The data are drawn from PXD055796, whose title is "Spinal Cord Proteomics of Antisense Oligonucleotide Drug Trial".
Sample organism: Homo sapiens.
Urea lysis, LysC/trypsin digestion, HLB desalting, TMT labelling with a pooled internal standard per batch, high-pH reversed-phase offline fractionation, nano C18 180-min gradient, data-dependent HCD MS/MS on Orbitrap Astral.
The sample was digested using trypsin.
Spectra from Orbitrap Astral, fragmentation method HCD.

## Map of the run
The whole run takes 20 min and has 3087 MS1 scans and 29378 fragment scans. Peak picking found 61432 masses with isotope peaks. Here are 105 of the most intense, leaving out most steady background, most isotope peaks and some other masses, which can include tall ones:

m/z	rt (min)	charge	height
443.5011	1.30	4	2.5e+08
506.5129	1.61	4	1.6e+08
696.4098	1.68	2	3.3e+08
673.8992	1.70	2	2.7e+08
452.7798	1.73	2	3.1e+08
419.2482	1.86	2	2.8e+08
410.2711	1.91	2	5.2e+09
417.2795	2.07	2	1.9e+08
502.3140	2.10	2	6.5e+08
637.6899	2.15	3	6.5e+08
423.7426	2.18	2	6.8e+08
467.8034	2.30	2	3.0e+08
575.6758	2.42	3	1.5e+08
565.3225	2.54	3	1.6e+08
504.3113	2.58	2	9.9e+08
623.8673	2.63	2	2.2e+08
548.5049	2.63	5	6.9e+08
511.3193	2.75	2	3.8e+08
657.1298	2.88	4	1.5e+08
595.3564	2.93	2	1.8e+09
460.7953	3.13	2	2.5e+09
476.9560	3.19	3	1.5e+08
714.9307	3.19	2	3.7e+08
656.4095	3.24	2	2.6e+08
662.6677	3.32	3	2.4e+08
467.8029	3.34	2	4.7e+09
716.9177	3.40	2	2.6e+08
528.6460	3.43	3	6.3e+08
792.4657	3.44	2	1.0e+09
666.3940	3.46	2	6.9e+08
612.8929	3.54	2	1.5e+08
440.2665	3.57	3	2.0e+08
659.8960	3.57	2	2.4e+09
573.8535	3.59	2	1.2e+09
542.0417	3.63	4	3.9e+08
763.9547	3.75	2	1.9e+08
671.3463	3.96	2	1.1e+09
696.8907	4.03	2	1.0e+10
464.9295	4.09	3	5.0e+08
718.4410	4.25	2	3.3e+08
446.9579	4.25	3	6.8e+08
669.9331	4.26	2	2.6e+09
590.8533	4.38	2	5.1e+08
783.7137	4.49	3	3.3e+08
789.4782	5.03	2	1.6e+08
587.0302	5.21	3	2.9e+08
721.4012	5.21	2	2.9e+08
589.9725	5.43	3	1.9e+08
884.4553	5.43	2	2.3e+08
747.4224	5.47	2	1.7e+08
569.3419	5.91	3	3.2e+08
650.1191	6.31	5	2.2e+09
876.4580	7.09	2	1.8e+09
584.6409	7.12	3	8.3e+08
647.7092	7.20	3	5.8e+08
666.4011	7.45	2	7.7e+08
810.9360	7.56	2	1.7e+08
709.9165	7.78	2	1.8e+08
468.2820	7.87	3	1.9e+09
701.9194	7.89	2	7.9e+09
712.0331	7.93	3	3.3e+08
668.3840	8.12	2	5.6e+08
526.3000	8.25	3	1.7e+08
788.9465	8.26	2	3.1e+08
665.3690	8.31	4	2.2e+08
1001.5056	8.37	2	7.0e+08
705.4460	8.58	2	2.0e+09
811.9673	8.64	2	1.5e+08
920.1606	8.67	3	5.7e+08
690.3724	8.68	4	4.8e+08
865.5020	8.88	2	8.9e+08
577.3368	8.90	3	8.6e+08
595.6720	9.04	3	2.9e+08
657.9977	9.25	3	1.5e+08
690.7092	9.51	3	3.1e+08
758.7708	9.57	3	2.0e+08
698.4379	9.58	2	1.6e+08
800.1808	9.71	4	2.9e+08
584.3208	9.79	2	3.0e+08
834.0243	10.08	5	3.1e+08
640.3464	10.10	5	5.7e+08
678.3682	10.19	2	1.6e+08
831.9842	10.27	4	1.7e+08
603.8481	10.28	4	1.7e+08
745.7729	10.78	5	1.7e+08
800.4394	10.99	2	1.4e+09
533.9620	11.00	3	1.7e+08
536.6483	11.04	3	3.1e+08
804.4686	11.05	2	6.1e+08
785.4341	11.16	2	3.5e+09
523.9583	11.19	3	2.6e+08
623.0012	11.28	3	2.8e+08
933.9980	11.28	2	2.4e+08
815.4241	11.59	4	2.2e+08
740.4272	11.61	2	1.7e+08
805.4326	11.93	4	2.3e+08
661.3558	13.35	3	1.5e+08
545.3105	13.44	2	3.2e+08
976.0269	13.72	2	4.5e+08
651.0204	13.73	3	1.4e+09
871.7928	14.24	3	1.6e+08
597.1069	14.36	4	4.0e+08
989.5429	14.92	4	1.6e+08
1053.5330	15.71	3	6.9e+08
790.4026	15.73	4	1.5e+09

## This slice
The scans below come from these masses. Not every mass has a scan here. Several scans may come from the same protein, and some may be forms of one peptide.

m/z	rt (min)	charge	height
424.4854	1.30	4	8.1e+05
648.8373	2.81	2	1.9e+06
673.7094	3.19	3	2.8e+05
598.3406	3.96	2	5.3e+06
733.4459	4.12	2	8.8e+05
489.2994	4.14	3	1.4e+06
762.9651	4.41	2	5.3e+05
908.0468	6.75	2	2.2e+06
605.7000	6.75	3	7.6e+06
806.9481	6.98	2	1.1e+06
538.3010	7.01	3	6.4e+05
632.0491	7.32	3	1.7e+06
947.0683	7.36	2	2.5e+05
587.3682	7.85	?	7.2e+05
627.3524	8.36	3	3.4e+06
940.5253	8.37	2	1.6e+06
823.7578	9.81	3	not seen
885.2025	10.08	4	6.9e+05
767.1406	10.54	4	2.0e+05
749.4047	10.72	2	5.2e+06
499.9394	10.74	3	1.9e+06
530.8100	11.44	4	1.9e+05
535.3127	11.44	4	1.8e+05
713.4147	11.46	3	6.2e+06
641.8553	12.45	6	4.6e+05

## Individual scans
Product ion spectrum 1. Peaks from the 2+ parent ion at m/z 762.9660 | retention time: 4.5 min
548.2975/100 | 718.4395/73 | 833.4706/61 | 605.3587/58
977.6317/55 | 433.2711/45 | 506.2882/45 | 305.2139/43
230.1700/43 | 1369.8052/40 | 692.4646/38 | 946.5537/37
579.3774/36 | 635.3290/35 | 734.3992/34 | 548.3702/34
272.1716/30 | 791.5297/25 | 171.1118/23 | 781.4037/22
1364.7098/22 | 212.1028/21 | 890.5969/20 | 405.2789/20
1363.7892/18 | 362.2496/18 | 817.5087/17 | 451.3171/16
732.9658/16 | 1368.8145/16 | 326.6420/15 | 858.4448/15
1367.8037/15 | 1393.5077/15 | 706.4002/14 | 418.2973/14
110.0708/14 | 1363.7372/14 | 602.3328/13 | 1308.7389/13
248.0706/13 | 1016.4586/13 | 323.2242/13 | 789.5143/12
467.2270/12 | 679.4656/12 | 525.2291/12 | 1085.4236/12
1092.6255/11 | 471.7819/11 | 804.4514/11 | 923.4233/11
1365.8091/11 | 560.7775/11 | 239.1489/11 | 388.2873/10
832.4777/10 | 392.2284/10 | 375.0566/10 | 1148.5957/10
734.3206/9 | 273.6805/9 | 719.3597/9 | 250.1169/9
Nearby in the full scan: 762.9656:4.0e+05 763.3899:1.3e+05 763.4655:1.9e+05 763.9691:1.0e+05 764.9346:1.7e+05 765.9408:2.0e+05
Fragment matches: {"y1 +K[TMTpro]": 451.3171, "y2 +Q": 579.3774, "y3 +L": 692.4646, "y4 +V": 791.5297, "y5 +V": 890.5969, "y6 +S": 977.6317, "b1 +[TMTpro]-Q": 433.2711, "b2 +N[Deamidated]": 548.2975, "b3 +S": 635.3290, "b4 +V": 734.3992, "b5 +V": 833.4706, "b6 +L": 946.5537, "a1": 405.2789, "a4": 706.4002, "tag ion": 305.2139}
Likeliest peptide: [TMTpro]-QN[Deamidated]SVVLQK[TMTpro]
Conf.: 99%
Next best: none
Protein: Collagen alpha-1(XII) chain (COL12A1, Q99715)

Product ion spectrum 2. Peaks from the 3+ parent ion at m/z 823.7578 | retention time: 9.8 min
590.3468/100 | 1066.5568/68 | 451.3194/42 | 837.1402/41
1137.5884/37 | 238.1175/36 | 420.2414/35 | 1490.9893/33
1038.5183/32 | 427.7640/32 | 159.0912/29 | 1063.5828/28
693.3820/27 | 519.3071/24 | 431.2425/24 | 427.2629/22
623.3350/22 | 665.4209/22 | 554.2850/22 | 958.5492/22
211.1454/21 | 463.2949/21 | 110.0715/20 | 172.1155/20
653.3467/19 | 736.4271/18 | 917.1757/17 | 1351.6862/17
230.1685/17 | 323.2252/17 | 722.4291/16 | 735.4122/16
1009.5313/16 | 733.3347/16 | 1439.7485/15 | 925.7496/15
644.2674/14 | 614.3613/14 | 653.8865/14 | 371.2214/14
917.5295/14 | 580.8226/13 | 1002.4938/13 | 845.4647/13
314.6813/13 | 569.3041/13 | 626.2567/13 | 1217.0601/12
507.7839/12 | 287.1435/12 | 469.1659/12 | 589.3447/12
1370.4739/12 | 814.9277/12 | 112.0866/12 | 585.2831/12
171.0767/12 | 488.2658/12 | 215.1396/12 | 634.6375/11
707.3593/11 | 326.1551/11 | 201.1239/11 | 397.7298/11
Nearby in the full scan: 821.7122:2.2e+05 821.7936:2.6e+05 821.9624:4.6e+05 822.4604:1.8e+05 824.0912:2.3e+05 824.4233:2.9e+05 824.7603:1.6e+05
Fragment matches: {"y5": 554.2850, "y6 +V": 653.3467, "y9 +WGI": 1009.5313, "y10 +G": 1066.5568, "y11 +A": 1137.5884, "y11 2+": 569.3041, "y13 +DV": 1351.6862, "b1 +[TMTpro]-D": 420.2414, "b2 +V": 519.3071, "b3 +A": 590.3468, "b6 +PGT": 845.4647, "b7 +L": 958.5492, "int(PGTLC[Carbamidomethyl]D)": 644.2674, "Imm-H": 110.0715, "Imm-R-NH3": 112.0866, "Imm-W": 159.0912}
Likeliest peptide: [TMTpro]-DVAPGTLC[Carbamidomethyl]DVAGWGIVNHAGR
Conf.: 99%
Next best: none
Protein: Complement factor D (CFD, P00746)

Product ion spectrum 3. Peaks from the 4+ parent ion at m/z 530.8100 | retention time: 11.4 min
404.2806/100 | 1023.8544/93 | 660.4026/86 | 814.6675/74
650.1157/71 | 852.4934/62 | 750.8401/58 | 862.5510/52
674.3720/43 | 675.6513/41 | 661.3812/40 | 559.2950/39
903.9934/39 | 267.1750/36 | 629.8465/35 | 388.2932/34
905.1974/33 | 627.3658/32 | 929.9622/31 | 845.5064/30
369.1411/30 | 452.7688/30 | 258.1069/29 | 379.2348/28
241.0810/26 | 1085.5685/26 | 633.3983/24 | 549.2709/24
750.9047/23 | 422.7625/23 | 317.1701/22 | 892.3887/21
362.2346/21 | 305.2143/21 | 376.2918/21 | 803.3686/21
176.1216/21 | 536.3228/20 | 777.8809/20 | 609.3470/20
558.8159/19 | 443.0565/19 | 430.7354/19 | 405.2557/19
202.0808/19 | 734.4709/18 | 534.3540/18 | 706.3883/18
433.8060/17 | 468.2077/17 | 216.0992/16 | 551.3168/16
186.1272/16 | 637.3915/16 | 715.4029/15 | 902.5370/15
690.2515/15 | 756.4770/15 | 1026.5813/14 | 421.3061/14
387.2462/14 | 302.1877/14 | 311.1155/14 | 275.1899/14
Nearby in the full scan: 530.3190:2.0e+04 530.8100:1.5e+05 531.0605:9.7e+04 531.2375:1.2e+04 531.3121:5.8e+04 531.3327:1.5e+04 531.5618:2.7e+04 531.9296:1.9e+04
Fragment matches: {"y2 +T[Dehydrated]K[TMTpro]": 534.3540, "y4 +SL": 734.4709, "y9 2+": 674.3720, "b1 +[TMTpro]-V": 404.2806, "b3 +QQ": 660.4026, "y5-NH3": 845.5064, "y5-H2O 2+": 422.7625, "y7-H2O 2+": 536.3228, "tag ion": 305.2143}
Likeliest peptide: [TMTpro]-VQQLEEQVQSLT[Dehydrated]K[TMTpro]
Conf.: 80%
Next best: [TMTpro]-VQQLEEQVQS[Dehydrated]LTK[TMTpro] (prob. 10%)
Same sequence; the site is what is uncertain.
Protein: EMILIN-1 (EMILIN1, Q9Y6C2)

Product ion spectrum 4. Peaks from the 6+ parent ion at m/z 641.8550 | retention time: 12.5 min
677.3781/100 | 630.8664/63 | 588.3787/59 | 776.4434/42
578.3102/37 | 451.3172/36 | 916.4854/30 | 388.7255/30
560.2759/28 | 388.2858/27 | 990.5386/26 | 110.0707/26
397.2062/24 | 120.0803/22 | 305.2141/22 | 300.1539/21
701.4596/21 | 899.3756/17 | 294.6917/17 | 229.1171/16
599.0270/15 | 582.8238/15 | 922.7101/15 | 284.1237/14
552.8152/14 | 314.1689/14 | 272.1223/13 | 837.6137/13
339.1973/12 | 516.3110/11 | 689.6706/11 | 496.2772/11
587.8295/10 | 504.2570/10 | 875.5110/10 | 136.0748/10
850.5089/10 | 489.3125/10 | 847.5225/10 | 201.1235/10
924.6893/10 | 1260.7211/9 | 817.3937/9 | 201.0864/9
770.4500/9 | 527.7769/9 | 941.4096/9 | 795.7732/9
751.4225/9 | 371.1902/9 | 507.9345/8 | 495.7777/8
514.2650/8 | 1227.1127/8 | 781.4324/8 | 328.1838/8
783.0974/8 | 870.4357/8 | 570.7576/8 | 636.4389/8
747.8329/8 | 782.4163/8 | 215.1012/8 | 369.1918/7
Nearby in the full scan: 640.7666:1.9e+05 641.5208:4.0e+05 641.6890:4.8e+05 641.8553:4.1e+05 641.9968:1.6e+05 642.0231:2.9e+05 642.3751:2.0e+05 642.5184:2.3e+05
Fragment matches: {"y1 +K[TMTpro]": 451.3172, "y2 +H": 588.3787, "y2 2+": 294.6917, "y3 +I": 701.4596, "y8": 1260.7211, "y8 2+": 630.8664, "y15 3+": 781.4324, "b3 +[TMTpro]-EGS": 578.3102, "b4 +V": 677.3781, "b5 +V": 776.4434, "b6 +V": 875.5110, "b7 +D": 990.5386, "a6": 847.5225, "int(AE)": 201.0864, "int(DL-CO)": 201.1235, "int(VD)": 215.1012, "int(DL)": 229.1171, "int(AAE)": 272.1223, "int(PGE)": 284.1237, "int(DLA)": 300.1539, "int(VVD)": 314.1689, "int(VDL)": 328.1838, "int(DLAA)": 371.1902, "int(PGEL)": 397.2062, "Imm-H": 110.0707, "Imm-F": 120.0803, "Imm-Y": 136.0748, "tag ion": 305.2141}
Likeliest peptide: [TMTpro]-EGSVVVDLAAEAGGNFETTK[TMTpro]PGELYIHK[TMTpro] via the M+2 peak
Conf.: 90%
Next best: none
Protein: NAD(P) transhydrogenase, mitochondrial (NNT, Q13423)

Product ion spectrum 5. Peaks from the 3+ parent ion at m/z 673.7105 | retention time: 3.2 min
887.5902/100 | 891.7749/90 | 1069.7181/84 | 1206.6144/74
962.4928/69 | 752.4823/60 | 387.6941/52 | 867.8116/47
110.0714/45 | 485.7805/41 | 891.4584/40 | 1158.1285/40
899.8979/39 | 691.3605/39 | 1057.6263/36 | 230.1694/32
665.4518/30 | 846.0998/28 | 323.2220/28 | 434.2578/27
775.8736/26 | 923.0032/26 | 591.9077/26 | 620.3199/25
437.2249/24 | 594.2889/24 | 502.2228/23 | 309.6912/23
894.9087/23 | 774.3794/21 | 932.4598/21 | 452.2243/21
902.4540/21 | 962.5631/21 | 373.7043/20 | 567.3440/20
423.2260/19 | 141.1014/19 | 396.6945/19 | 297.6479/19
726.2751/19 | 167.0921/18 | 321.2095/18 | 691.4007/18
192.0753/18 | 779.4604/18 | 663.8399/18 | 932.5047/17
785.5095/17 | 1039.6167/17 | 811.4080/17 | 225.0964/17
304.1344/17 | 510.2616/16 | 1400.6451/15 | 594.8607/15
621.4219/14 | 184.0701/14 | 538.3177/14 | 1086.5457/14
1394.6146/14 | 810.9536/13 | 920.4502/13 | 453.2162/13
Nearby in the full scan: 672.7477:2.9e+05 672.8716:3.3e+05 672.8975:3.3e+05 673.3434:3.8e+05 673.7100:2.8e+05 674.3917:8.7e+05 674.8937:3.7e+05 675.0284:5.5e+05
Fragment matches: {"y3 +LTK[TMTpro]": 665.4518, "y4 +S": 752.4823, "y7 +PAH": 1057.6263, "b1 +[TMTpro]-E": 434.2578, "b2 +C[Carbamidomethyl]": 594.2889, "b5 +PTV": 891.4584, "b6 +A": 962.4928, "y7-H2O": 1039.6167, "b4-H2O": 774.3794, "Imm-H": 110.0714}
Likeliest peptide: [TMTpro]-EC[Carbamidomethyl]PTVAPAHSLTK[TMTpro]
Conf.: 99%
Next best: none
Protein: LIM and calponin homology domains-containing protein 1 (LIMCH1, Q9UPQ0)

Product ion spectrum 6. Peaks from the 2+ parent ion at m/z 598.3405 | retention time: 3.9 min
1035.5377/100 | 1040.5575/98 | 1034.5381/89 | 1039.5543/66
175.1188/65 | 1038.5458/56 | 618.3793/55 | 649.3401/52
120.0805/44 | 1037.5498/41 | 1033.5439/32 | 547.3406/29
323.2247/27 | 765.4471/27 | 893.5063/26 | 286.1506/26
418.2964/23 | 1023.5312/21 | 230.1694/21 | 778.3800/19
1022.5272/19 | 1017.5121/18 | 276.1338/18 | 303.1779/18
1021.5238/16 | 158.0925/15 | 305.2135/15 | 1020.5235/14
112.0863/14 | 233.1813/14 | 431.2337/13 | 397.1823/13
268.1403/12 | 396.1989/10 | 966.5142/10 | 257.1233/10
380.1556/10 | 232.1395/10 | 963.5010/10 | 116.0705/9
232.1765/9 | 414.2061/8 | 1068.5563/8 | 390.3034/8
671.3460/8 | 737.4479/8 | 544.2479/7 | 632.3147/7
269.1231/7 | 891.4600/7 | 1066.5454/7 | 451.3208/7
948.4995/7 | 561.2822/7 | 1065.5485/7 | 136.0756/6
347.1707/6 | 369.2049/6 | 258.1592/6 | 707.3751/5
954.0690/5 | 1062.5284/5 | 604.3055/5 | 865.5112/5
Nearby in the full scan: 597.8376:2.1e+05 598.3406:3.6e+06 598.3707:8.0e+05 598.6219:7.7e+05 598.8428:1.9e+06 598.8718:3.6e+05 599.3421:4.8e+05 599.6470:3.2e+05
Fragment matches: {"y1 +R": 175.1188, "y2 +Q": 303.1779, "y3 +Q": 431.2337, "y5 +AF": 649.3401, "y6 +E": 778.3800, "b1 +[TMTpro]-L": 418.2964, "b2 +E": 547.3406, "b3 +A": 618.3793, "b4 +F": 765.4471, "b5 +Q": 893.5063, "y1-NH3": 158.0925, "y2-NH3": 286.1506, "y3-NH3": 414.2061, "y4-NH3": 561.2822, "y5-NH3": 632.3147, "a1": 390.3034, "a4": 737.4479, "a5": 865.5112, "int(AFQ)": 347.1707, "Imm-R-NH3": 112.0863, "Imm-F": 120.0805, "tag ion": 305.2135}
Likeliest peptide: [TMTpro]-LEAFQQR
Conf.: 99%
Next best: none
Protein: Dedicator of cytokinesis protein 4 (DOCK4, Q8N1I0) (or a close relative)

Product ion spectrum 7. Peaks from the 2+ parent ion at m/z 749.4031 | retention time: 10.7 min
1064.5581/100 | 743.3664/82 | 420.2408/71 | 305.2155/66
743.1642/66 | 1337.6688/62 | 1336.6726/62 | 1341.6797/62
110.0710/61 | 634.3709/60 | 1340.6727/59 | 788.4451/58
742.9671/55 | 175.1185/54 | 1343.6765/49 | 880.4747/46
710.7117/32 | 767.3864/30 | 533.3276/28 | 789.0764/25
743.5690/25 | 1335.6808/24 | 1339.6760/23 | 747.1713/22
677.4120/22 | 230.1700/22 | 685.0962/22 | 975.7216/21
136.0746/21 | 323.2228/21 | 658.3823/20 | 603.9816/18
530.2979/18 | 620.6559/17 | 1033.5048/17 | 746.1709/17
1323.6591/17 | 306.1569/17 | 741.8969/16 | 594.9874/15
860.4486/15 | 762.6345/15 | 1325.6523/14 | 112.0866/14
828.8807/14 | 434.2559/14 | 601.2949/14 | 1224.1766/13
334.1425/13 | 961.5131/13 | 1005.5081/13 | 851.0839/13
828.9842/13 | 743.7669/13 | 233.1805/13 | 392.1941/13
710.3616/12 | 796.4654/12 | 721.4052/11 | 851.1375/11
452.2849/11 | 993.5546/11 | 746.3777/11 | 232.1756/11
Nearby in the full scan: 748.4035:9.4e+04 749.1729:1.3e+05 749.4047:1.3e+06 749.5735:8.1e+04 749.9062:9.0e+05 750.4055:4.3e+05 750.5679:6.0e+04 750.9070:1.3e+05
Fragment matches: {"y1 +R": 175.1185, "y2 +M": 306.1569, "y7": 788.4451, "y9 +FE": 1064.5581, "b1 +[TMTpro]-E": 434.2559, "b3 +FE": 710.3616, "b4 +G": 767.3864, "b5 +L": 880.4747, "b6 +L": 993.5546, "Imm-R-NH3": 112.0866, "tag ion": 305.2155}
Likeliest peptide: [TMTpro]-EFEGLLAQMR
Conf.: 99%
Next best: none
Protein: LIM and calponin homology domains-containing protein 1 (LIMCH1, Q9UPQ0)

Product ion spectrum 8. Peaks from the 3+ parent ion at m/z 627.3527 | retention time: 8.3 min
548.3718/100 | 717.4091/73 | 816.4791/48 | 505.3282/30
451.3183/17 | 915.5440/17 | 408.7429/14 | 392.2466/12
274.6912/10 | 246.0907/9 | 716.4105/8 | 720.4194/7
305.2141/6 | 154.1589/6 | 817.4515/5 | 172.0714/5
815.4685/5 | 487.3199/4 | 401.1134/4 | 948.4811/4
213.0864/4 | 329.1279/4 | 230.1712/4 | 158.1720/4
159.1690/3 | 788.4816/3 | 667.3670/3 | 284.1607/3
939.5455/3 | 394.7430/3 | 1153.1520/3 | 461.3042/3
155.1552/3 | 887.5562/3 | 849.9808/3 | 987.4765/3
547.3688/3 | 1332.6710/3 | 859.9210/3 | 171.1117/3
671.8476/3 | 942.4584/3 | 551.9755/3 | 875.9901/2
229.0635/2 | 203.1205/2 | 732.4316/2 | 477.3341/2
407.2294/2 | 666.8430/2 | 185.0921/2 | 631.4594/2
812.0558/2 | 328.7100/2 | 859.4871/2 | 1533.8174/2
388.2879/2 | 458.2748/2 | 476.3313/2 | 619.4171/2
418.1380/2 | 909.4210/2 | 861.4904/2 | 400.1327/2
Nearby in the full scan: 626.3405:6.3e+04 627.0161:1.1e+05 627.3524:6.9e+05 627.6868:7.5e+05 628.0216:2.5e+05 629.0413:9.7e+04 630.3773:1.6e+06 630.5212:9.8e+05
Fragment matches: {"y1 +K[TMTpro]": 451.3183, "y2 +P": 548.3718, "y2 2+": 274.6912, "y4 +GD": 720.4194, "b1 +[TMTpro]-S": 392.2466, "b2 +L": 505.3282, "b4 +PD": 717.4091, "b5 +V": 816.4791, "b6 +V": 915.5440, "b10": 1332.6710, "y6-NH3": 948.4811, "b2-H2O": 487.3199, "a2": 477.3341, "a5": 788.4816, "a6": 887.5562, "int(NG)": 172.0714, "int(PD-CO)": 185.0921, "int(PD)": 213.0864, "int(MN)": 246.0907, "int(MNGD)": 418.1380, "tag ion": 305.2141}
Likeliest peptide: [TMTpro]-SLPDVVMNGDPK[TMTpro]
Conf.: 99%
Next best: none
Protein: Cysteine desulfurase (NFS1, Q9Y697)

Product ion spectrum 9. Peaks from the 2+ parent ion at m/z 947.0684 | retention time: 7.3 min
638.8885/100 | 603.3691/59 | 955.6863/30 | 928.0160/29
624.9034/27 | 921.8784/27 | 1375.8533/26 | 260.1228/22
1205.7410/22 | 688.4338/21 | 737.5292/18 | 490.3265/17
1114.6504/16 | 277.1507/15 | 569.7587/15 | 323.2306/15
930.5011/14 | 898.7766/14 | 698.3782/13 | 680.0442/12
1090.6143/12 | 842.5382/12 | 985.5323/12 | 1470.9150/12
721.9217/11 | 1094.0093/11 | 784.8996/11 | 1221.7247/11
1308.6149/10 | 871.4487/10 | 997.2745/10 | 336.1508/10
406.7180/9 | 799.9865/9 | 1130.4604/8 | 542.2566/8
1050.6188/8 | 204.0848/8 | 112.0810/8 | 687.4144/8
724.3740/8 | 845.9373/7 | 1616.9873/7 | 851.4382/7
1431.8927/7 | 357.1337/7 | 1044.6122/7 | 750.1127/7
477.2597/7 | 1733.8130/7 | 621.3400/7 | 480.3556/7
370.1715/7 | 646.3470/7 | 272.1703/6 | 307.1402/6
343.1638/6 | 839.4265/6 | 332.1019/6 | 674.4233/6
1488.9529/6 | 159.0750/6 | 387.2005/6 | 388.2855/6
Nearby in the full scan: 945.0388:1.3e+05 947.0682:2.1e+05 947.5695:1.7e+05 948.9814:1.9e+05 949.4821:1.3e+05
Fragment matches: {"y6": 687.4144, "b1 +[TMTpro]-K[TMTpro]": 737.5292, "b5": 1205.7410, "b5 2+": 603.3691, "b6 2+ +A": 638.8885, "b7 +V": 1375.8533, "b7 2+": 688.4338, "b8 +L": 1488.9529, "b9 +Q": 1616.9873, "y3-NH3": 387.2005, "b8-H2O": 1470.9150, "b9-H2O 2+": 799.9865}
Likeliest peptide: [TMTpro]-K[TMTpro]IEPEAVLQTR via the M+1 peak
Conf.: 80%
Next best: [TMTpro]-K[TMTpro]IEPEAVLQ[Deamidated]TR (prob. 5%)
A deamidated peptide is hard to tell from a heavier isotope of the unmodified one.
Protein: Band 4.1-like protein 1 (EPB41L1, Q9H4G0)

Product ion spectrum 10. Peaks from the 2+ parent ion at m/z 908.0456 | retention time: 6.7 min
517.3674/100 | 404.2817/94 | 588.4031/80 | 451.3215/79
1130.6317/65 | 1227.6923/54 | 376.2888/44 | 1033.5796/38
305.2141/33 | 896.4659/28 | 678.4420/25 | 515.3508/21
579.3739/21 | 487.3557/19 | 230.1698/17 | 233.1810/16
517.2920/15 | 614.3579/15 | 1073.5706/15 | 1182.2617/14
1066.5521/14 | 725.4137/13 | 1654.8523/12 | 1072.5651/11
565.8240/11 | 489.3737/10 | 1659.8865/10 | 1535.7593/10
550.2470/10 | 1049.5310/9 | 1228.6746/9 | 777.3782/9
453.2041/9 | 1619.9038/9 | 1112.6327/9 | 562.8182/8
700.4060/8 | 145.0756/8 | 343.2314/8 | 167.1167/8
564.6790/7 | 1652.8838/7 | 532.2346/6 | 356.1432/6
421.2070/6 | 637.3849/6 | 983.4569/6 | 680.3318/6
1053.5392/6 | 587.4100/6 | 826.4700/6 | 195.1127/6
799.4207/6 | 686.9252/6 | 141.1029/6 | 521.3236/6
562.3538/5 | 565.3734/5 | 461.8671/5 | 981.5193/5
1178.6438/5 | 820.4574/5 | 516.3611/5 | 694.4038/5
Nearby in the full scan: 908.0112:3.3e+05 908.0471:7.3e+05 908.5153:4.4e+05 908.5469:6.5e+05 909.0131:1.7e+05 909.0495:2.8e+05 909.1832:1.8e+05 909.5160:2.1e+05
Fragment matches: {"y1 +K[TMTpro]": 451.3215, "y2 +Q": 579.3739, "y3 +V": 678.4420, "y6 +PEE": 1033.5796, "y6 2+": 517.2920, "y7 +P": 1130.6317, "y7 2+": 565.8240, "y8 +P": 1227.6923, "y8 2+": 614.3579, "b1 +[TMTpro]-V": 404.2817, "b2 +L": 517.3674, "b3 +A": 588.4031, "y2-NH3": 562.3538, "y7-H2O": 1112.6327, "a1": 376.2888, "a2": 489.3737, "int(PP-CO)": 167.1167, "int(PP)": 195.1127, "int(PEE)": 356.1432, "int(PPPE)": 421.2070, "int(PPPEE)": 550.2470, "tag ion": 305.2141}
Likeliest peptide: [TMTpro]-VLAPPPEEVQK[TMTpro]
Conf.: 99%
Next best: none
Protein: Nuclear receptor-binding protein 2 (NRBP2, Q9NSY0)

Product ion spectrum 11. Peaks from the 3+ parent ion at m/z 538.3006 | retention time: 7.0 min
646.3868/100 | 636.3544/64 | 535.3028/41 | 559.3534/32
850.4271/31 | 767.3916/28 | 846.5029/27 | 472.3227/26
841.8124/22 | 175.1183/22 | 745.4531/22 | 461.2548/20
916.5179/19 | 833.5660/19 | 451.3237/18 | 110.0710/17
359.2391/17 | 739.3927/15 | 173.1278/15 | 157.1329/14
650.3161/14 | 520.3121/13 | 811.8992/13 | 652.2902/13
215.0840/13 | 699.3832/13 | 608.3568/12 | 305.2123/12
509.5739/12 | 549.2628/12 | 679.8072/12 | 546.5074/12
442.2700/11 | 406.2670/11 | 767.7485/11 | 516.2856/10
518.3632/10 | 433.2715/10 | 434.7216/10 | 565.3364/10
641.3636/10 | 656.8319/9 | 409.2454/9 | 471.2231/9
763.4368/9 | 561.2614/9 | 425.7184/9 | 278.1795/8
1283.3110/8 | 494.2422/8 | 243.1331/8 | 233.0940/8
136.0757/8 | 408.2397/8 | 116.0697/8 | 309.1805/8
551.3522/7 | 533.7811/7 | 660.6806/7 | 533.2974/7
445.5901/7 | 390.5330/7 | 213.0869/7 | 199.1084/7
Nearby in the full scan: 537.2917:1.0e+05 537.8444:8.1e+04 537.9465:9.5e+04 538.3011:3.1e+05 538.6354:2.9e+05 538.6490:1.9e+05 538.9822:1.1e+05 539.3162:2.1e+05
Fragment matches: {"y1 +R": 175.1183, "y3 +AI": 359.2391, "y4 +L": 472.3227, "y5 +S": 559.3534, "y6 +S": 646.3868, "y7 +V": 745.4531, "y8 +T": 846.5029, "b2 +[TMTpro]-TE": 535.3028, "b3 +T": 636.3544, "b4 +M": 767.3916, "b5-H2O": 850.4271, "a3": 608.3568, "a4": 739.3927, "int(TM-H2O)": 215.0840, "int(TM)": 233.0940, "tag ion": 305.2123}
Likeliest peptide: [TMTpro]-TETMTVSSLAIR
Conf.: 99%
Next best: none
Protein: Band 4.1-like protein 1 (EPB41L1, Q9H4G0)

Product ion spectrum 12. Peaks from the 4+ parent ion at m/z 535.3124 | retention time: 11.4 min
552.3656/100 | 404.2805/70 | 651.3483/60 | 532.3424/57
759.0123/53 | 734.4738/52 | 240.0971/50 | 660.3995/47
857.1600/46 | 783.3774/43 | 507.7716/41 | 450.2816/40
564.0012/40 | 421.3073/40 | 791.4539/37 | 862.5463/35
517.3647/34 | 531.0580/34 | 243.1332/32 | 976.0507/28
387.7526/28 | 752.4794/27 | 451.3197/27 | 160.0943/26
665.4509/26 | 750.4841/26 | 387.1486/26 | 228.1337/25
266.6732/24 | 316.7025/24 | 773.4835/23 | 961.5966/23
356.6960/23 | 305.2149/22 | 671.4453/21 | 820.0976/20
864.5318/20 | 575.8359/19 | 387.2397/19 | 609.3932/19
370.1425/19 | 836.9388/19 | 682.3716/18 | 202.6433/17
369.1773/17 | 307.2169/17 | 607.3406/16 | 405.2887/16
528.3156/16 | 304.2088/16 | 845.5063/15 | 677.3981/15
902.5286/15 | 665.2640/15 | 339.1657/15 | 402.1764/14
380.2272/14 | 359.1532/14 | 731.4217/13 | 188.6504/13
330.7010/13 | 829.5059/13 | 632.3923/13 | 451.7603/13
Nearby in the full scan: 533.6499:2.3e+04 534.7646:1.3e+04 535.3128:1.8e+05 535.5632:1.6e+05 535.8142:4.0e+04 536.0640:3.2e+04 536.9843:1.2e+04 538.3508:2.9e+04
Fragment matches: {"y1 +K[TMTpro]": 451.3197, "y2 +T": 552.3656, "y3 +L": 665.4509, "y4 +S": 752.4794, "b1 +[TMTpro]-V": 404.2805, "b2 +Q": 532.3424, "b3 +Q": 660.3995, "b4 +L": 773.4835, "b5 +E": 902.5286, "y4-H2O": 734.4738, "y6-H2O": 961.5966, "y10-NH3 2+": 731.4217, "prec-NH3 4+": 531.0580, "int(EEQ)": 387.1486, "tag ion": 305.2149}
Likeliest peptide: [TMTpro]-VQQLEEQVQSLTK[TMTpro]
Conf.: 99%
Next best: none
Protein: EMILIN-1 (EMILIN1, Q9Y6C2)

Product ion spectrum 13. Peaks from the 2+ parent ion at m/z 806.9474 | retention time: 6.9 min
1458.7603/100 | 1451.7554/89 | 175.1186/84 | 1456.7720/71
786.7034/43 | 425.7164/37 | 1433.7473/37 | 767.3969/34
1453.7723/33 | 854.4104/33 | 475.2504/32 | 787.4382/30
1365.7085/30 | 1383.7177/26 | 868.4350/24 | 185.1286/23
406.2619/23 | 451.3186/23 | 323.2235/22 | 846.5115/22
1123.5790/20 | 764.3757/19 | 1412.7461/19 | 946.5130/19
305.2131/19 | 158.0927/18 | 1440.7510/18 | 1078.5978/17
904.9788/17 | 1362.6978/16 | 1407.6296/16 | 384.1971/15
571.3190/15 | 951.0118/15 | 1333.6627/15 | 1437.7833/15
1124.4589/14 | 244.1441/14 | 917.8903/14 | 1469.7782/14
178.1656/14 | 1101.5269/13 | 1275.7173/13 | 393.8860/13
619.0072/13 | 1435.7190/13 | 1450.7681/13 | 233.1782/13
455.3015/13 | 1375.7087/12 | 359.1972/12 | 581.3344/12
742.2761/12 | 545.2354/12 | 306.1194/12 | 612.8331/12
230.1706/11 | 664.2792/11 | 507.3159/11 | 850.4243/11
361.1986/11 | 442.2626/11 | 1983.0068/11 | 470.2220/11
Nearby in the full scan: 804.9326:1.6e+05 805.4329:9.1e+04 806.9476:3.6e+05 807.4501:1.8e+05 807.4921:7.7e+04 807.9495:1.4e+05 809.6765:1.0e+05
Same neutral mass as scan 11, at another charge and at about the same time. Recurring here: that scan's b4, y1 and y8.
Fragment matches: {"y1 +R": 175.1186, "y8": 846.5115, "y10 +TM": 1078.5978, "b1 +[TMTpro]-T": 406.2619, "b4 +ETM": 767.3969, "b5 +T": 868.4350, "y1-NH3": 158.0927, "y4-NH3": 455.3015, "b5-H2O": 850.4243, "b8-H2O": 1123.5790, "a2": 507.3159, "tag ion": 305.2131}
Likeliest peptide: [TMTpro]-TETMTVSSLAIR
Conf.: 90%
Next best: none
Protein: Band 4.1-like protein 1 (EPB41L1, Q9H4G0)

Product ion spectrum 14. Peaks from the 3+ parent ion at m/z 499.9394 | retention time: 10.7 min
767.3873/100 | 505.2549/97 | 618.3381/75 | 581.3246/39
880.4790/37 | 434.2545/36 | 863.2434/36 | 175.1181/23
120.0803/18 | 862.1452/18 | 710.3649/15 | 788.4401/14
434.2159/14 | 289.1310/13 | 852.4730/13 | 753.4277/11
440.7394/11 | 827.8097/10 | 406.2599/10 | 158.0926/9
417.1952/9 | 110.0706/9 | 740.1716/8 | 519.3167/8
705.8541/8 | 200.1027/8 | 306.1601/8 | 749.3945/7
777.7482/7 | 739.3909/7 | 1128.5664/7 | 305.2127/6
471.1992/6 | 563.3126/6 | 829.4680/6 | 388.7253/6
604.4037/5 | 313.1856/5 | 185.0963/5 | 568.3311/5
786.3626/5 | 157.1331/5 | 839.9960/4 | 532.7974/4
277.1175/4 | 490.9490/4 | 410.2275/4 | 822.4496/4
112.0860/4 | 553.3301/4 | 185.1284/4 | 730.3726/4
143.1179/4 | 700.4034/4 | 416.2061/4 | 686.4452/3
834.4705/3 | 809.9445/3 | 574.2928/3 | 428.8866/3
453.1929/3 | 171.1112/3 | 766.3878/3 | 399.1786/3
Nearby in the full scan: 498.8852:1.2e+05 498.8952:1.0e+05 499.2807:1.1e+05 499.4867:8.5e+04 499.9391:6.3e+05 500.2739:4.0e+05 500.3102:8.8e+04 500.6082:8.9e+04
Same neutral mass as scan 7, in a different charge state and at about the same time. Shared peaks include that scan's b1, b3, b4, b5, y1, y2 and y7.
Fragment matches: {"y1 +R": 175.1181, "y2 +M": 306.1601, "y3 +Q": 434.2159, "y4 +A": 505.2549, "y5 +L": 618.3381, "y7 +GL": 788.4401, "b1 +[TMTpro]-E": 434.2545, "b2 +F": 581.3246, "b3 +E": 710.3649, "b4 +G": 767.3873, "b5 +L": 880.4790, "y1-NH3": 158.0926, "y2-NH3": 289.1310, "y3-H2O": 416.2061, "y3-NH3": 417.1952, "b2-H2O": 563.3126, "a1": 406.2599, "a2": 553.3301, "a4": 739.3909, "a5": 852.4730, "int(GL-CO)": 143.1179, "int(LA-CO)": 157.1331, "int(GL)": 171.1112, "int(LA)": 185.1284, "int(AQ)": 200.1027, "int(FE)": 277.1175, "int(LAQ)": 313.1856, "Imm-R-NH3": 112.0860, "Imm-F": 120.0803, "tag ion": 305.2127}
Likeliest peptide: [TMTpro]-EFEGLLAQMR
Conf.: 99%
Next best: none
Protein: LIM and calponin homology domains-containing protein 1 (LIMCH1, Q9UPQ0)

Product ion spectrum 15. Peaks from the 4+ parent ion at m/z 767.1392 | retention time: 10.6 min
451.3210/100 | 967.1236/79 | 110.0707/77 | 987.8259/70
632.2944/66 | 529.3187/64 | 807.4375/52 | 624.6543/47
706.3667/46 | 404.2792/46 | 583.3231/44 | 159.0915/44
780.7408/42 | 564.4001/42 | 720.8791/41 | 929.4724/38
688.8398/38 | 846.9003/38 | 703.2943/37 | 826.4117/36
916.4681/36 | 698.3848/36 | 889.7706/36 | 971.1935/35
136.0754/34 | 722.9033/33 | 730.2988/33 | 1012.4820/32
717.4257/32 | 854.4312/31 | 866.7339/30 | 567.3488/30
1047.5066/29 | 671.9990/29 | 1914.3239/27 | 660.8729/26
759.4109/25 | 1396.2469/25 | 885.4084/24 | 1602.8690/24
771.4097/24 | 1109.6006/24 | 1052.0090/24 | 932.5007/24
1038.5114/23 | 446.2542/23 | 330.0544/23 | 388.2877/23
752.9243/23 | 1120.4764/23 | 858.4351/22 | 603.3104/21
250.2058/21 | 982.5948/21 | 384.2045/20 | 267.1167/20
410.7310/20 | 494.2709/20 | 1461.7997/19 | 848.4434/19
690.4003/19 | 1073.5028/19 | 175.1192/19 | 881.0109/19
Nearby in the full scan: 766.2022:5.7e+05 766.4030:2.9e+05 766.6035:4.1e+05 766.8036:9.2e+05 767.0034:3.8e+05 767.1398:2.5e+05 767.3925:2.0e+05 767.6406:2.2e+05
Fragment matches: {"y1 +K[TMTpro]": 451.3210, "y2 +I": 564.4001, "y6 2+": 529.3187, "y12 2+": 932.5007, "b1 +[TMTpro]-V": 404.2792, "b2 +Y": 567.3488, "b3 +M": 698.3848, "b6 +C[Carbamidomethyl]NT": 1073.5028, "y9-NH3 2+": 722.9033, "Imm-H": 110.0707, "Imm-Y": 136.0754, "Imm-W": 159.0915}
Likeliest peptide: [TMTpro]-VYMC[Carbamidomethyl]NTESEWYQIHENIIK[TMTpro]
Conf.: 90%
Next best: none
Protein: Dedicator of cytokinesis protein 4 (DOCK4, Q8N1I0)

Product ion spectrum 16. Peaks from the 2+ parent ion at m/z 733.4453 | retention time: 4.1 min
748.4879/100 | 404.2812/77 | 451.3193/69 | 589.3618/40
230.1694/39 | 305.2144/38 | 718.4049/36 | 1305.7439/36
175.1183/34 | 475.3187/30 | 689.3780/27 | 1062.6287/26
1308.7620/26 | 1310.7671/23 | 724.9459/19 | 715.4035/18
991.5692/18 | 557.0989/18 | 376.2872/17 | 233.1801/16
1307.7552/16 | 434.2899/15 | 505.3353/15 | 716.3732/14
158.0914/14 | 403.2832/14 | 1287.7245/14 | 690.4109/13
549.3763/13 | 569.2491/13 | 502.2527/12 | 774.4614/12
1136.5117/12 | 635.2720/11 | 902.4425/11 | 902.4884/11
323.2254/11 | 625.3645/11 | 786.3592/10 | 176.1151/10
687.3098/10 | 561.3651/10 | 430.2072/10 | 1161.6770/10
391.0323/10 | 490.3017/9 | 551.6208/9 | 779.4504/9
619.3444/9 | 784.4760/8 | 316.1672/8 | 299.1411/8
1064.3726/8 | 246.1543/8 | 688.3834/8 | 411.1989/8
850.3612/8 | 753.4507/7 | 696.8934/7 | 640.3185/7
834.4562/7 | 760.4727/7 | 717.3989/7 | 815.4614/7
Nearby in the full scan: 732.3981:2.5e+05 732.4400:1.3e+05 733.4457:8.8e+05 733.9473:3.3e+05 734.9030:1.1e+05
Fragment matches: {"y1 +K[TMTpro]": 451.3193, "y4 +PSL": 748.4879, "y6 +NE": 991.5692, "b1 +[TMTpro]-V": 404.2812, "b2 +A": 475.3187, "b3 +N": 589.3618, "b4 +E": 718.4049, "b5 +P": 815.4614, "b6 +S": 902.4884, "y1-NH3": 434.2899, "a1": 376.2872, "a3": 561.3651, "a4": 690.4109, "tag ion": 305.2144}
Likeliest peptide: [TMTpro]-VANEPSLK[TMTpro]
Conf.: 99%
Next best: none
Protein: Ensconsin (MAP7, Q14244)

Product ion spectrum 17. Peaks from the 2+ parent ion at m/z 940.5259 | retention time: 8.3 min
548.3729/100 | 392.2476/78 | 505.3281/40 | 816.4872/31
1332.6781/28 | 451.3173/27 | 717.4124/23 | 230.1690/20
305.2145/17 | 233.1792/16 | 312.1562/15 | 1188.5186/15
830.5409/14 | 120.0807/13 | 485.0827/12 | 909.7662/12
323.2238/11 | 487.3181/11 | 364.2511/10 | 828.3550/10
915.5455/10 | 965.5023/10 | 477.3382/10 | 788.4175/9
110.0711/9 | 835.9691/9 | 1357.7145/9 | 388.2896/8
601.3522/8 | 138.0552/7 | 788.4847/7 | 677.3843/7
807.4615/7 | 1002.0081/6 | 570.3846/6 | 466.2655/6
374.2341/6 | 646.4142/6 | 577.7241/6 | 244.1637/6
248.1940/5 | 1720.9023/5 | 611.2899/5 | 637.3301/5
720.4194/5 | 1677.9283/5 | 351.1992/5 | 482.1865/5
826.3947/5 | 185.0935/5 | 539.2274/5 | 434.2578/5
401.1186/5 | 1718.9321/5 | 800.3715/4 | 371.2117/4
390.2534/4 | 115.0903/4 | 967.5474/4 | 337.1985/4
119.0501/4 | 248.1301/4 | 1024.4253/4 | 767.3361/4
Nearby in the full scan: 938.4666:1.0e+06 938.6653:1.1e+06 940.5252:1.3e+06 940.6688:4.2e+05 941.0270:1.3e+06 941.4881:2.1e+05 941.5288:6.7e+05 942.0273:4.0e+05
The same neutral mass as scan 8, at another charge and at about the same time. Recurring here: scan 8's b2, b4, b5, b6, b10, y1, y2 and y4.
Fragment matches: {"y1 +K[TMTpro]": 451.3173, "y2 +P": 548.3729, "y4 +GD": 720.4194, "y6 +MN": 965.5023, "b1 +[TMTpro]-S": 392.2476, "b2 +L": 505.3281, "b4 +PD": 717.4124, "b5 +V": 816.4872, "b6 +V": 915.5455, "b10": 1332.6781, "y10-H2O": 1357.7145, "b2-H2O": 487.3181, "a1": 364.2511, "a2": 477.3382, "a5": 788.4847, "int(PDV)": 312.1562, "tag ion": 305.2145}
Likeliest peptide: [TMTpro]-SLPDVVMNGDPK[TMTpro]
Conf.: 99%
Next best: none
Protein: Cysteine desulfurase (NFS1, Q9Y697)

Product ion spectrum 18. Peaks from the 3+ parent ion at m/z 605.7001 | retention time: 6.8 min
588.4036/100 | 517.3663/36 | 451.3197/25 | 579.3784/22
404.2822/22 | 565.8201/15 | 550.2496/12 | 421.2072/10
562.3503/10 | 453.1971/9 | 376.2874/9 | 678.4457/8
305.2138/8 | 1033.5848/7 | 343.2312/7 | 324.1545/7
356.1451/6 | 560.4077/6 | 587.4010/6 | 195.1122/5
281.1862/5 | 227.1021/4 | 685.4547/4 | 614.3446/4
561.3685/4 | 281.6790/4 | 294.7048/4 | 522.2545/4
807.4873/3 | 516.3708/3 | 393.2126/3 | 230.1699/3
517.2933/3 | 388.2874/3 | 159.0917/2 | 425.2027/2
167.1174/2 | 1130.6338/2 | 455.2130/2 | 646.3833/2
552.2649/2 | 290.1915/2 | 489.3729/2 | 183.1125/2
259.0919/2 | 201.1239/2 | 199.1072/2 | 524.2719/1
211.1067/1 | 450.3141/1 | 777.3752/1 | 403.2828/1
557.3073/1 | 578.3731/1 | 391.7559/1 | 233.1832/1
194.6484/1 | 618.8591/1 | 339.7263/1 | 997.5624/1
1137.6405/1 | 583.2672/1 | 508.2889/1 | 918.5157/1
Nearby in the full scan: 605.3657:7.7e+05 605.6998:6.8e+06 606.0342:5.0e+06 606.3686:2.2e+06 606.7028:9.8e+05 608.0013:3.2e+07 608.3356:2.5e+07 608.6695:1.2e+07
Same neutral mass as scan 10, in a different charge state and at about the same time. Recurring here: that scan's y1, y2, y3, y6, y6 2+, y7, y7 2+ and y8 2+.
Fragment matches: {"y1 +K[TMTpro]": 451.3197, "y2 +Q": 579.3784, "y2 2+": 290.1915, "y3 +V": 678.4457, "y3 2+": 339.7263, "y4 +E": 807.4873, "y6 +PE": 1033.5848, "y6 2+": 517.2933, "y7 +P": 1130.6338, "y7 2+": 565.8201, "y8 2+ +P": 614.3446, "b1 +[TMTpro]-V": 404.2822, "b2 +L": 517.3663, "b3 +A": 588.4036, "b4 +P": 685.4547, "b8": 1137.6405, "y2-H2O": 561.3685, "y2-NH3": 562.3503, "y2-NH3 2+": 281.6790, "y5-H2O": 918.5157, "y6-H2O 2+": 508.2889, "y7-NH3 2+": 557.3073, "a1": 376.2874, "a2": 489.3729, "a3": 560.4077, "int(PP-CO)": 167.1174, "int(PP)": 195.1122, "int(PE-CO)": 199.1072, "int(PE)": 227.1021, "int(EE)": 259.0919, "int(PPE)": 324.1545, "int(PEE)": 356.1451, "int(PPPE)": 421.2072, "int(PPEE)": 453.1971, "int(PEEV)": 455.2130, "int(PPPEE)": 550.2496, "int(PPEEV)": 552.2649, "int(PEEVQ)": 583.2672, "tag ion": 305.2138}
Likeliest peptide: [TMTpro]-VLAPPPEEVQK[TMTpro]
Conf.: 99%
Next best: none
Protein: Nuclear receptor-binding protein 2 (NRBP2, Q9NSY0)

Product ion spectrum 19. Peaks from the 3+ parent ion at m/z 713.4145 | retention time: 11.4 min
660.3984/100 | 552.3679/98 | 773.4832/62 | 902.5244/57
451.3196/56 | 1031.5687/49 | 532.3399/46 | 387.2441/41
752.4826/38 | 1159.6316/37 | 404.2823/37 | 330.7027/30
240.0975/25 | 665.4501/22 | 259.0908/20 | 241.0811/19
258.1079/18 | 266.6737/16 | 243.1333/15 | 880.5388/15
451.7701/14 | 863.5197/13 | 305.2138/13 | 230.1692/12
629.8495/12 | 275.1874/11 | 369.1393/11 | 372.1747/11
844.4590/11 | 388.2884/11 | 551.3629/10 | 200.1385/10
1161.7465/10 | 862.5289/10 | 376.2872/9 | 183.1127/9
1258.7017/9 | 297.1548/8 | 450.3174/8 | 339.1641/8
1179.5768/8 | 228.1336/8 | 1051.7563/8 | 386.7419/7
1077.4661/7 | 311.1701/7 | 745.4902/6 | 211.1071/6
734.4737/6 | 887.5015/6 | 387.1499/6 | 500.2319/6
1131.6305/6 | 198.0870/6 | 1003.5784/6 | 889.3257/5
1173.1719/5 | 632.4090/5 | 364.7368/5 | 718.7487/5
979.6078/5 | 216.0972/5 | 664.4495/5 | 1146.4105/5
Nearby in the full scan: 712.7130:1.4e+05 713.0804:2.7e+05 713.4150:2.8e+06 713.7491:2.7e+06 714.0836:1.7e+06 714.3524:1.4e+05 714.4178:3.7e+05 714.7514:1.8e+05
Same neutral mass as scan 12, at another charge and at about the same time. The peaks in common include scan 12's b2, b3, b4, b5, y1, y2, y3 and y4.
Fragment matches: {"y1 +K[TMTpro]": 451.3196, "y2 +T": 552.3679, "y3 +L": 665.4501, "y4 +S": 752.4826, "y5 +Q": 880.5388, "y6 +V": 979.6078, "b1 +[TMTpro]-V": 404.2823, "b2 +Q": 532.3399, "b3 +Q": 660.3984, "b4 +L": 773.4832, "b5 +E": 902.5244, "b6 +E": 1031.5687, "b7 +Q": 1159.6316, "b8 +V": 1258.7017, "y4-H2O": 734.4737, "y5-H2O": 862.5289, "y5-NH3": 863.5197, "a1": 376.2872, "a3": 632.4090, "a4": 745.4902, "a6": 1003.5784, "a7": 1131.6305, "int(QS-H2O)": 198.0870, "int(QV-CO)": 200.1385, "int(QS)": 216.0972, "int(QV)": 228.1336, "int(EQ-H2O)": 240.0975, "int(EE-H2O)": 241.0811, "int(LE)": 243.1333, "int(EQ)": 258.1079, "int(EE)": 259.0908, "int(EEQ-H2O)": 369.1393, "int(LEE)": 372.1747, "int(EEQ)": 387.1499, "int(QLEE)": 500.2319, "tag ion": 305.2138}
Likeliest peptide: [TMTpro]-VQQLEEQVQSLTK[TMTpro]
Conf.: 99%
Next best: none
Protein: EMILIN-1 (EMILIN1, Q9Y6C2)

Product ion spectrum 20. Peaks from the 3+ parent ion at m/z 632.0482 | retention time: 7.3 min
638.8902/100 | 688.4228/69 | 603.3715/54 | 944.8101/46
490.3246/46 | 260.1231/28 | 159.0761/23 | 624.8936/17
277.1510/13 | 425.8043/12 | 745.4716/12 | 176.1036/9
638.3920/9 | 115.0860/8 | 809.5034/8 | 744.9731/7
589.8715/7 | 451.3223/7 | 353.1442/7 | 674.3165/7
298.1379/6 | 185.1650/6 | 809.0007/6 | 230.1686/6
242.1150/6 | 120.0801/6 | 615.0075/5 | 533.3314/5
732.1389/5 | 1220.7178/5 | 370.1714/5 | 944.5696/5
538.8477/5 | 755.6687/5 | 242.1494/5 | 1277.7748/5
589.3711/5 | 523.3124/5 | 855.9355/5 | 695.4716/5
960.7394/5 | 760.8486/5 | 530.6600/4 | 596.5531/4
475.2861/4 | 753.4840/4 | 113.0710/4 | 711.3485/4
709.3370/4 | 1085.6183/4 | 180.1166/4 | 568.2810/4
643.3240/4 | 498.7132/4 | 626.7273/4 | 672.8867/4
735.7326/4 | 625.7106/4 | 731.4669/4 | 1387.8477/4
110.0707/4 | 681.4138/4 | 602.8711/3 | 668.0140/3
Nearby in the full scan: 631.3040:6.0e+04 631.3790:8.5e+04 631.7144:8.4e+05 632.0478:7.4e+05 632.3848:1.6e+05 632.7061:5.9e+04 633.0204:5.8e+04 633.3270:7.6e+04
Fragment matches: {"b2 2+ +[TMTpro]-K[TMTpro]I": 425.8043, "b3 2+ +E": 490.3246, "b4 2+ +P": 538.8477, "b5 2+ +E": 603.3715, "b6 2+ +A": 638.8902, "b7 2+ +V": 688.4228, "b8 2+ +L": 744.9731, "prec-H2O 3+": 625.7106, "int(PEA)": 298.1379, "b8 2+ isotope": 745.4716}
Likeliest peptide: [TMTpro]-K[TMTpro]IEPEAVLQ[Deamidated]TR via the M+1 peak
Conf.: 70%
Next best: none
Protein: Band 4.1-like protein 1 (EPB41L1, Q9H4G0), if the peptide is right

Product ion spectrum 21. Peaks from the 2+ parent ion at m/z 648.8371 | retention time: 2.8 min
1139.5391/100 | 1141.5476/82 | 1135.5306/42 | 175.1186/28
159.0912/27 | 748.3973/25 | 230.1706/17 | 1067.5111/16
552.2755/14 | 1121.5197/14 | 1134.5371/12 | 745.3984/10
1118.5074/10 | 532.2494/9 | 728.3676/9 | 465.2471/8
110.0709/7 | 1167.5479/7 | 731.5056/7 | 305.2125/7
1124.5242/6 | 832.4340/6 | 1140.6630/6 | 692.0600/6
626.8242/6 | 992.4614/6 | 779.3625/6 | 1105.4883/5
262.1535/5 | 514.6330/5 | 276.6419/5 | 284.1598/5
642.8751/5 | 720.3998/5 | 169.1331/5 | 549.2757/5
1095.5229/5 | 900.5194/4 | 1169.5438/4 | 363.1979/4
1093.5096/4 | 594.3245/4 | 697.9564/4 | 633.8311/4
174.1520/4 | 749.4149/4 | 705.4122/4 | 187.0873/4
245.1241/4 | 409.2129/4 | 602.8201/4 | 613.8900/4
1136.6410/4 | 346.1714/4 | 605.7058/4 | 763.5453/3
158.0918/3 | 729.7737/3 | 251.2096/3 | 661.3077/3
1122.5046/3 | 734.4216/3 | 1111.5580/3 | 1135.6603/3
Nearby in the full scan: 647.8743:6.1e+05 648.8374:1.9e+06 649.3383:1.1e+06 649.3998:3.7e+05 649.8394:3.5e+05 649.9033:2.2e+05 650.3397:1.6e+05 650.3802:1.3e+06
Fragment matches: {"y1 +R": 175.1186, "y2 +S": 262.1535, "y3 +T": 363.1979, "y4 +W": 549.2757, "y6 +PV": 745.3984, "y7 +S": 832.4340, "b1 +[TMTpro]-C[Carbamidomethyl]": 465.2471, "b2 +S": 552.2755, "b4 +PV": 748.3973, "y1-NH3": 158.0918, "y2-NH3": 245.1241, "y3-NH3": 346.1714, "y4-NH3": 532.2494, "y6-NH3": 728.3676, "a4": 720.3998, "int(SPV)": 284.1598, "Imm-W": 159.0912, "tag ion": 305.2125}
Likeliest peptide: [TMTpro]-C[Carbamidomethyl]SPVWTSR
Conf.: 99%
Next best: none
Protein: Collagen alpha-1(XII) chain (COL12A1, Q99715)

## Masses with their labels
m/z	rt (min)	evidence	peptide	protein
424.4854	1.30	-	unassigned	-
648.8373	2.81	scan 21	[TMTpro]-C[Carbamidomethyl]SPVWTSR	COL12A1
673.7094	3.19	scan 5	[TMTpro]-EC[Carbamidomethyl]PTVAPAHSLTK[TMTpro]	LIMCH1
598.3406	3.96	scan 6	[TMTpro]-LEAFQQR	DOCK4 (or a close relative)
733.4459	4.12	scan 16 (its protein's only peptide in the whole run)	[TMTpro]-VANEPSLK[TMTpro]	MAP7 (rests on one peptide)
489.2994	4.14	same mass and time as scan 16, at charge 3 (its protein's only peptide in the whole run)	[TMTpro]-VANEPSLK[TMTpro]	MAP7 (rests on one peptide)
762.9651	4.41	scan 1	[TMTpro]-QN[Deamidated]SVVLQK[TMTpro]	COL12A1
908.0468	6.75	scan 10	[TMTpro]-VLAPPPEEVQK[TMTpro]	NRBP2
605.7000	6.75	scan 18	[TMTpro]-VLAPPPEEVQK[TMTpro]	NRBP2
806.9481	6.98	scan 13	[TMTpro]-TETMTVSSLAIR	EPB41L1
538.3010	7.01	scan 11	[TMTpro]-TETMTVSSLAIR	EPB41L1
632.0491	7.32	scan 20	[TMTpro]-K[TMTpro]IEPEAVLQ[Deamidated]TR via the M+1 peak (uncertain)	EPB41L1, if the peptide is right
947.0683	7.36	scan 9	[TMTpro]-K[TMTpro]IEPEAVLQTR via the M+1 peak (uncertain)	EPB41L1
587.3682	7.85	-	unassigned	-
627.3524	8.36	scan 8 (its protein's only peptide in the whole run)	[TMTpro]-SLPDVVMNGDPK[TMTpro]	NFS1 (rests on one peptide)
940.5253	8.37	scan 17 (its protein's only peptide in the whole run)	[TMTpro]-SLPDVVMNGDPK[TMTpro]	NFS1 (rests on one peptide)
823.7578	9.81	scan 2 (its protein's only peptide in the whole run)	[TMTpro]-DVAPGTLC[Carbamidomethyl]DVAGWGIVNHAGR	CFD (rests on one peptide)
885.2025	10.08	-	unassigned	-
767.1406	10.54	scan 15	[TMTpro]-VYMC[Carbamidomethyl]NTESEWYQIHENIIK[TMTpro]	DOCK4
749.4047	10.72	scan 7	[TMTpro]-EFEGLLAQMR	LIMCH1
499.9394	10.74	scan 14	[TMTpro]-EFEGLLAQMR	LIMCH1
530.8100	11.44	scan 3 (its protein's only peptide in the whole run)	[TMTpro]-VQQLEEQVQSLT[Dehydrated]K[TMTpro] (site uncertain)	EMILIN1 (rests on one peptide)
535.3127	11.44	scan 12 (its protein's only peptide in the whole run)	[TMTpro]-VQQLEEQVQSLTK[TMTpro]	EMILIN1 (rests on one peptide)
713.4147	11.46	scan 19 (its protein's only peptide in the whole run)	[TMTpro]-VQQLEEQVQSLTK[TMTpro]	EMILIN1 (rests on one peptide)
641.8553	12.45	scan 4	[TMTpro]-EGSVVVDLAAEAGGNFETTK[TMTpro]PGELYIHK[TMTpro] via the M+2 peak	NNT

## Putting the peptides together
- Scans 1 and 21: 2 peptides of Collagen alpha-1(XII) chain (COL12A1, Q99715). These scans cover residues 1805-1812 and 2710-2717 of its 3063 residues.
- Scans 5, 7 and 14: 2 peptides of LIM and calponin homology domains-containing protein 1 (LIMCH1, Q9UPQ0). These scans cover residues 152-161 and 576-588 of its 1083 residues.
- Scans 6 and 15: 2 peptides of Dedicator of cytokinesis protein 4 (DOCK4, Q8N1I0). These scans cover residues 324-342 and 1345-1351 of its 1966 residues. 1 of the peptides could also come from a close relative.
- Scans 9, 11 and 13: 2 peptides of Band 4.1-like protein 1 (EPB41L1, Q9H4G0). These scans cover residues 697-708 and 710-720 of its 881 residues. Scan 20 may belong here too.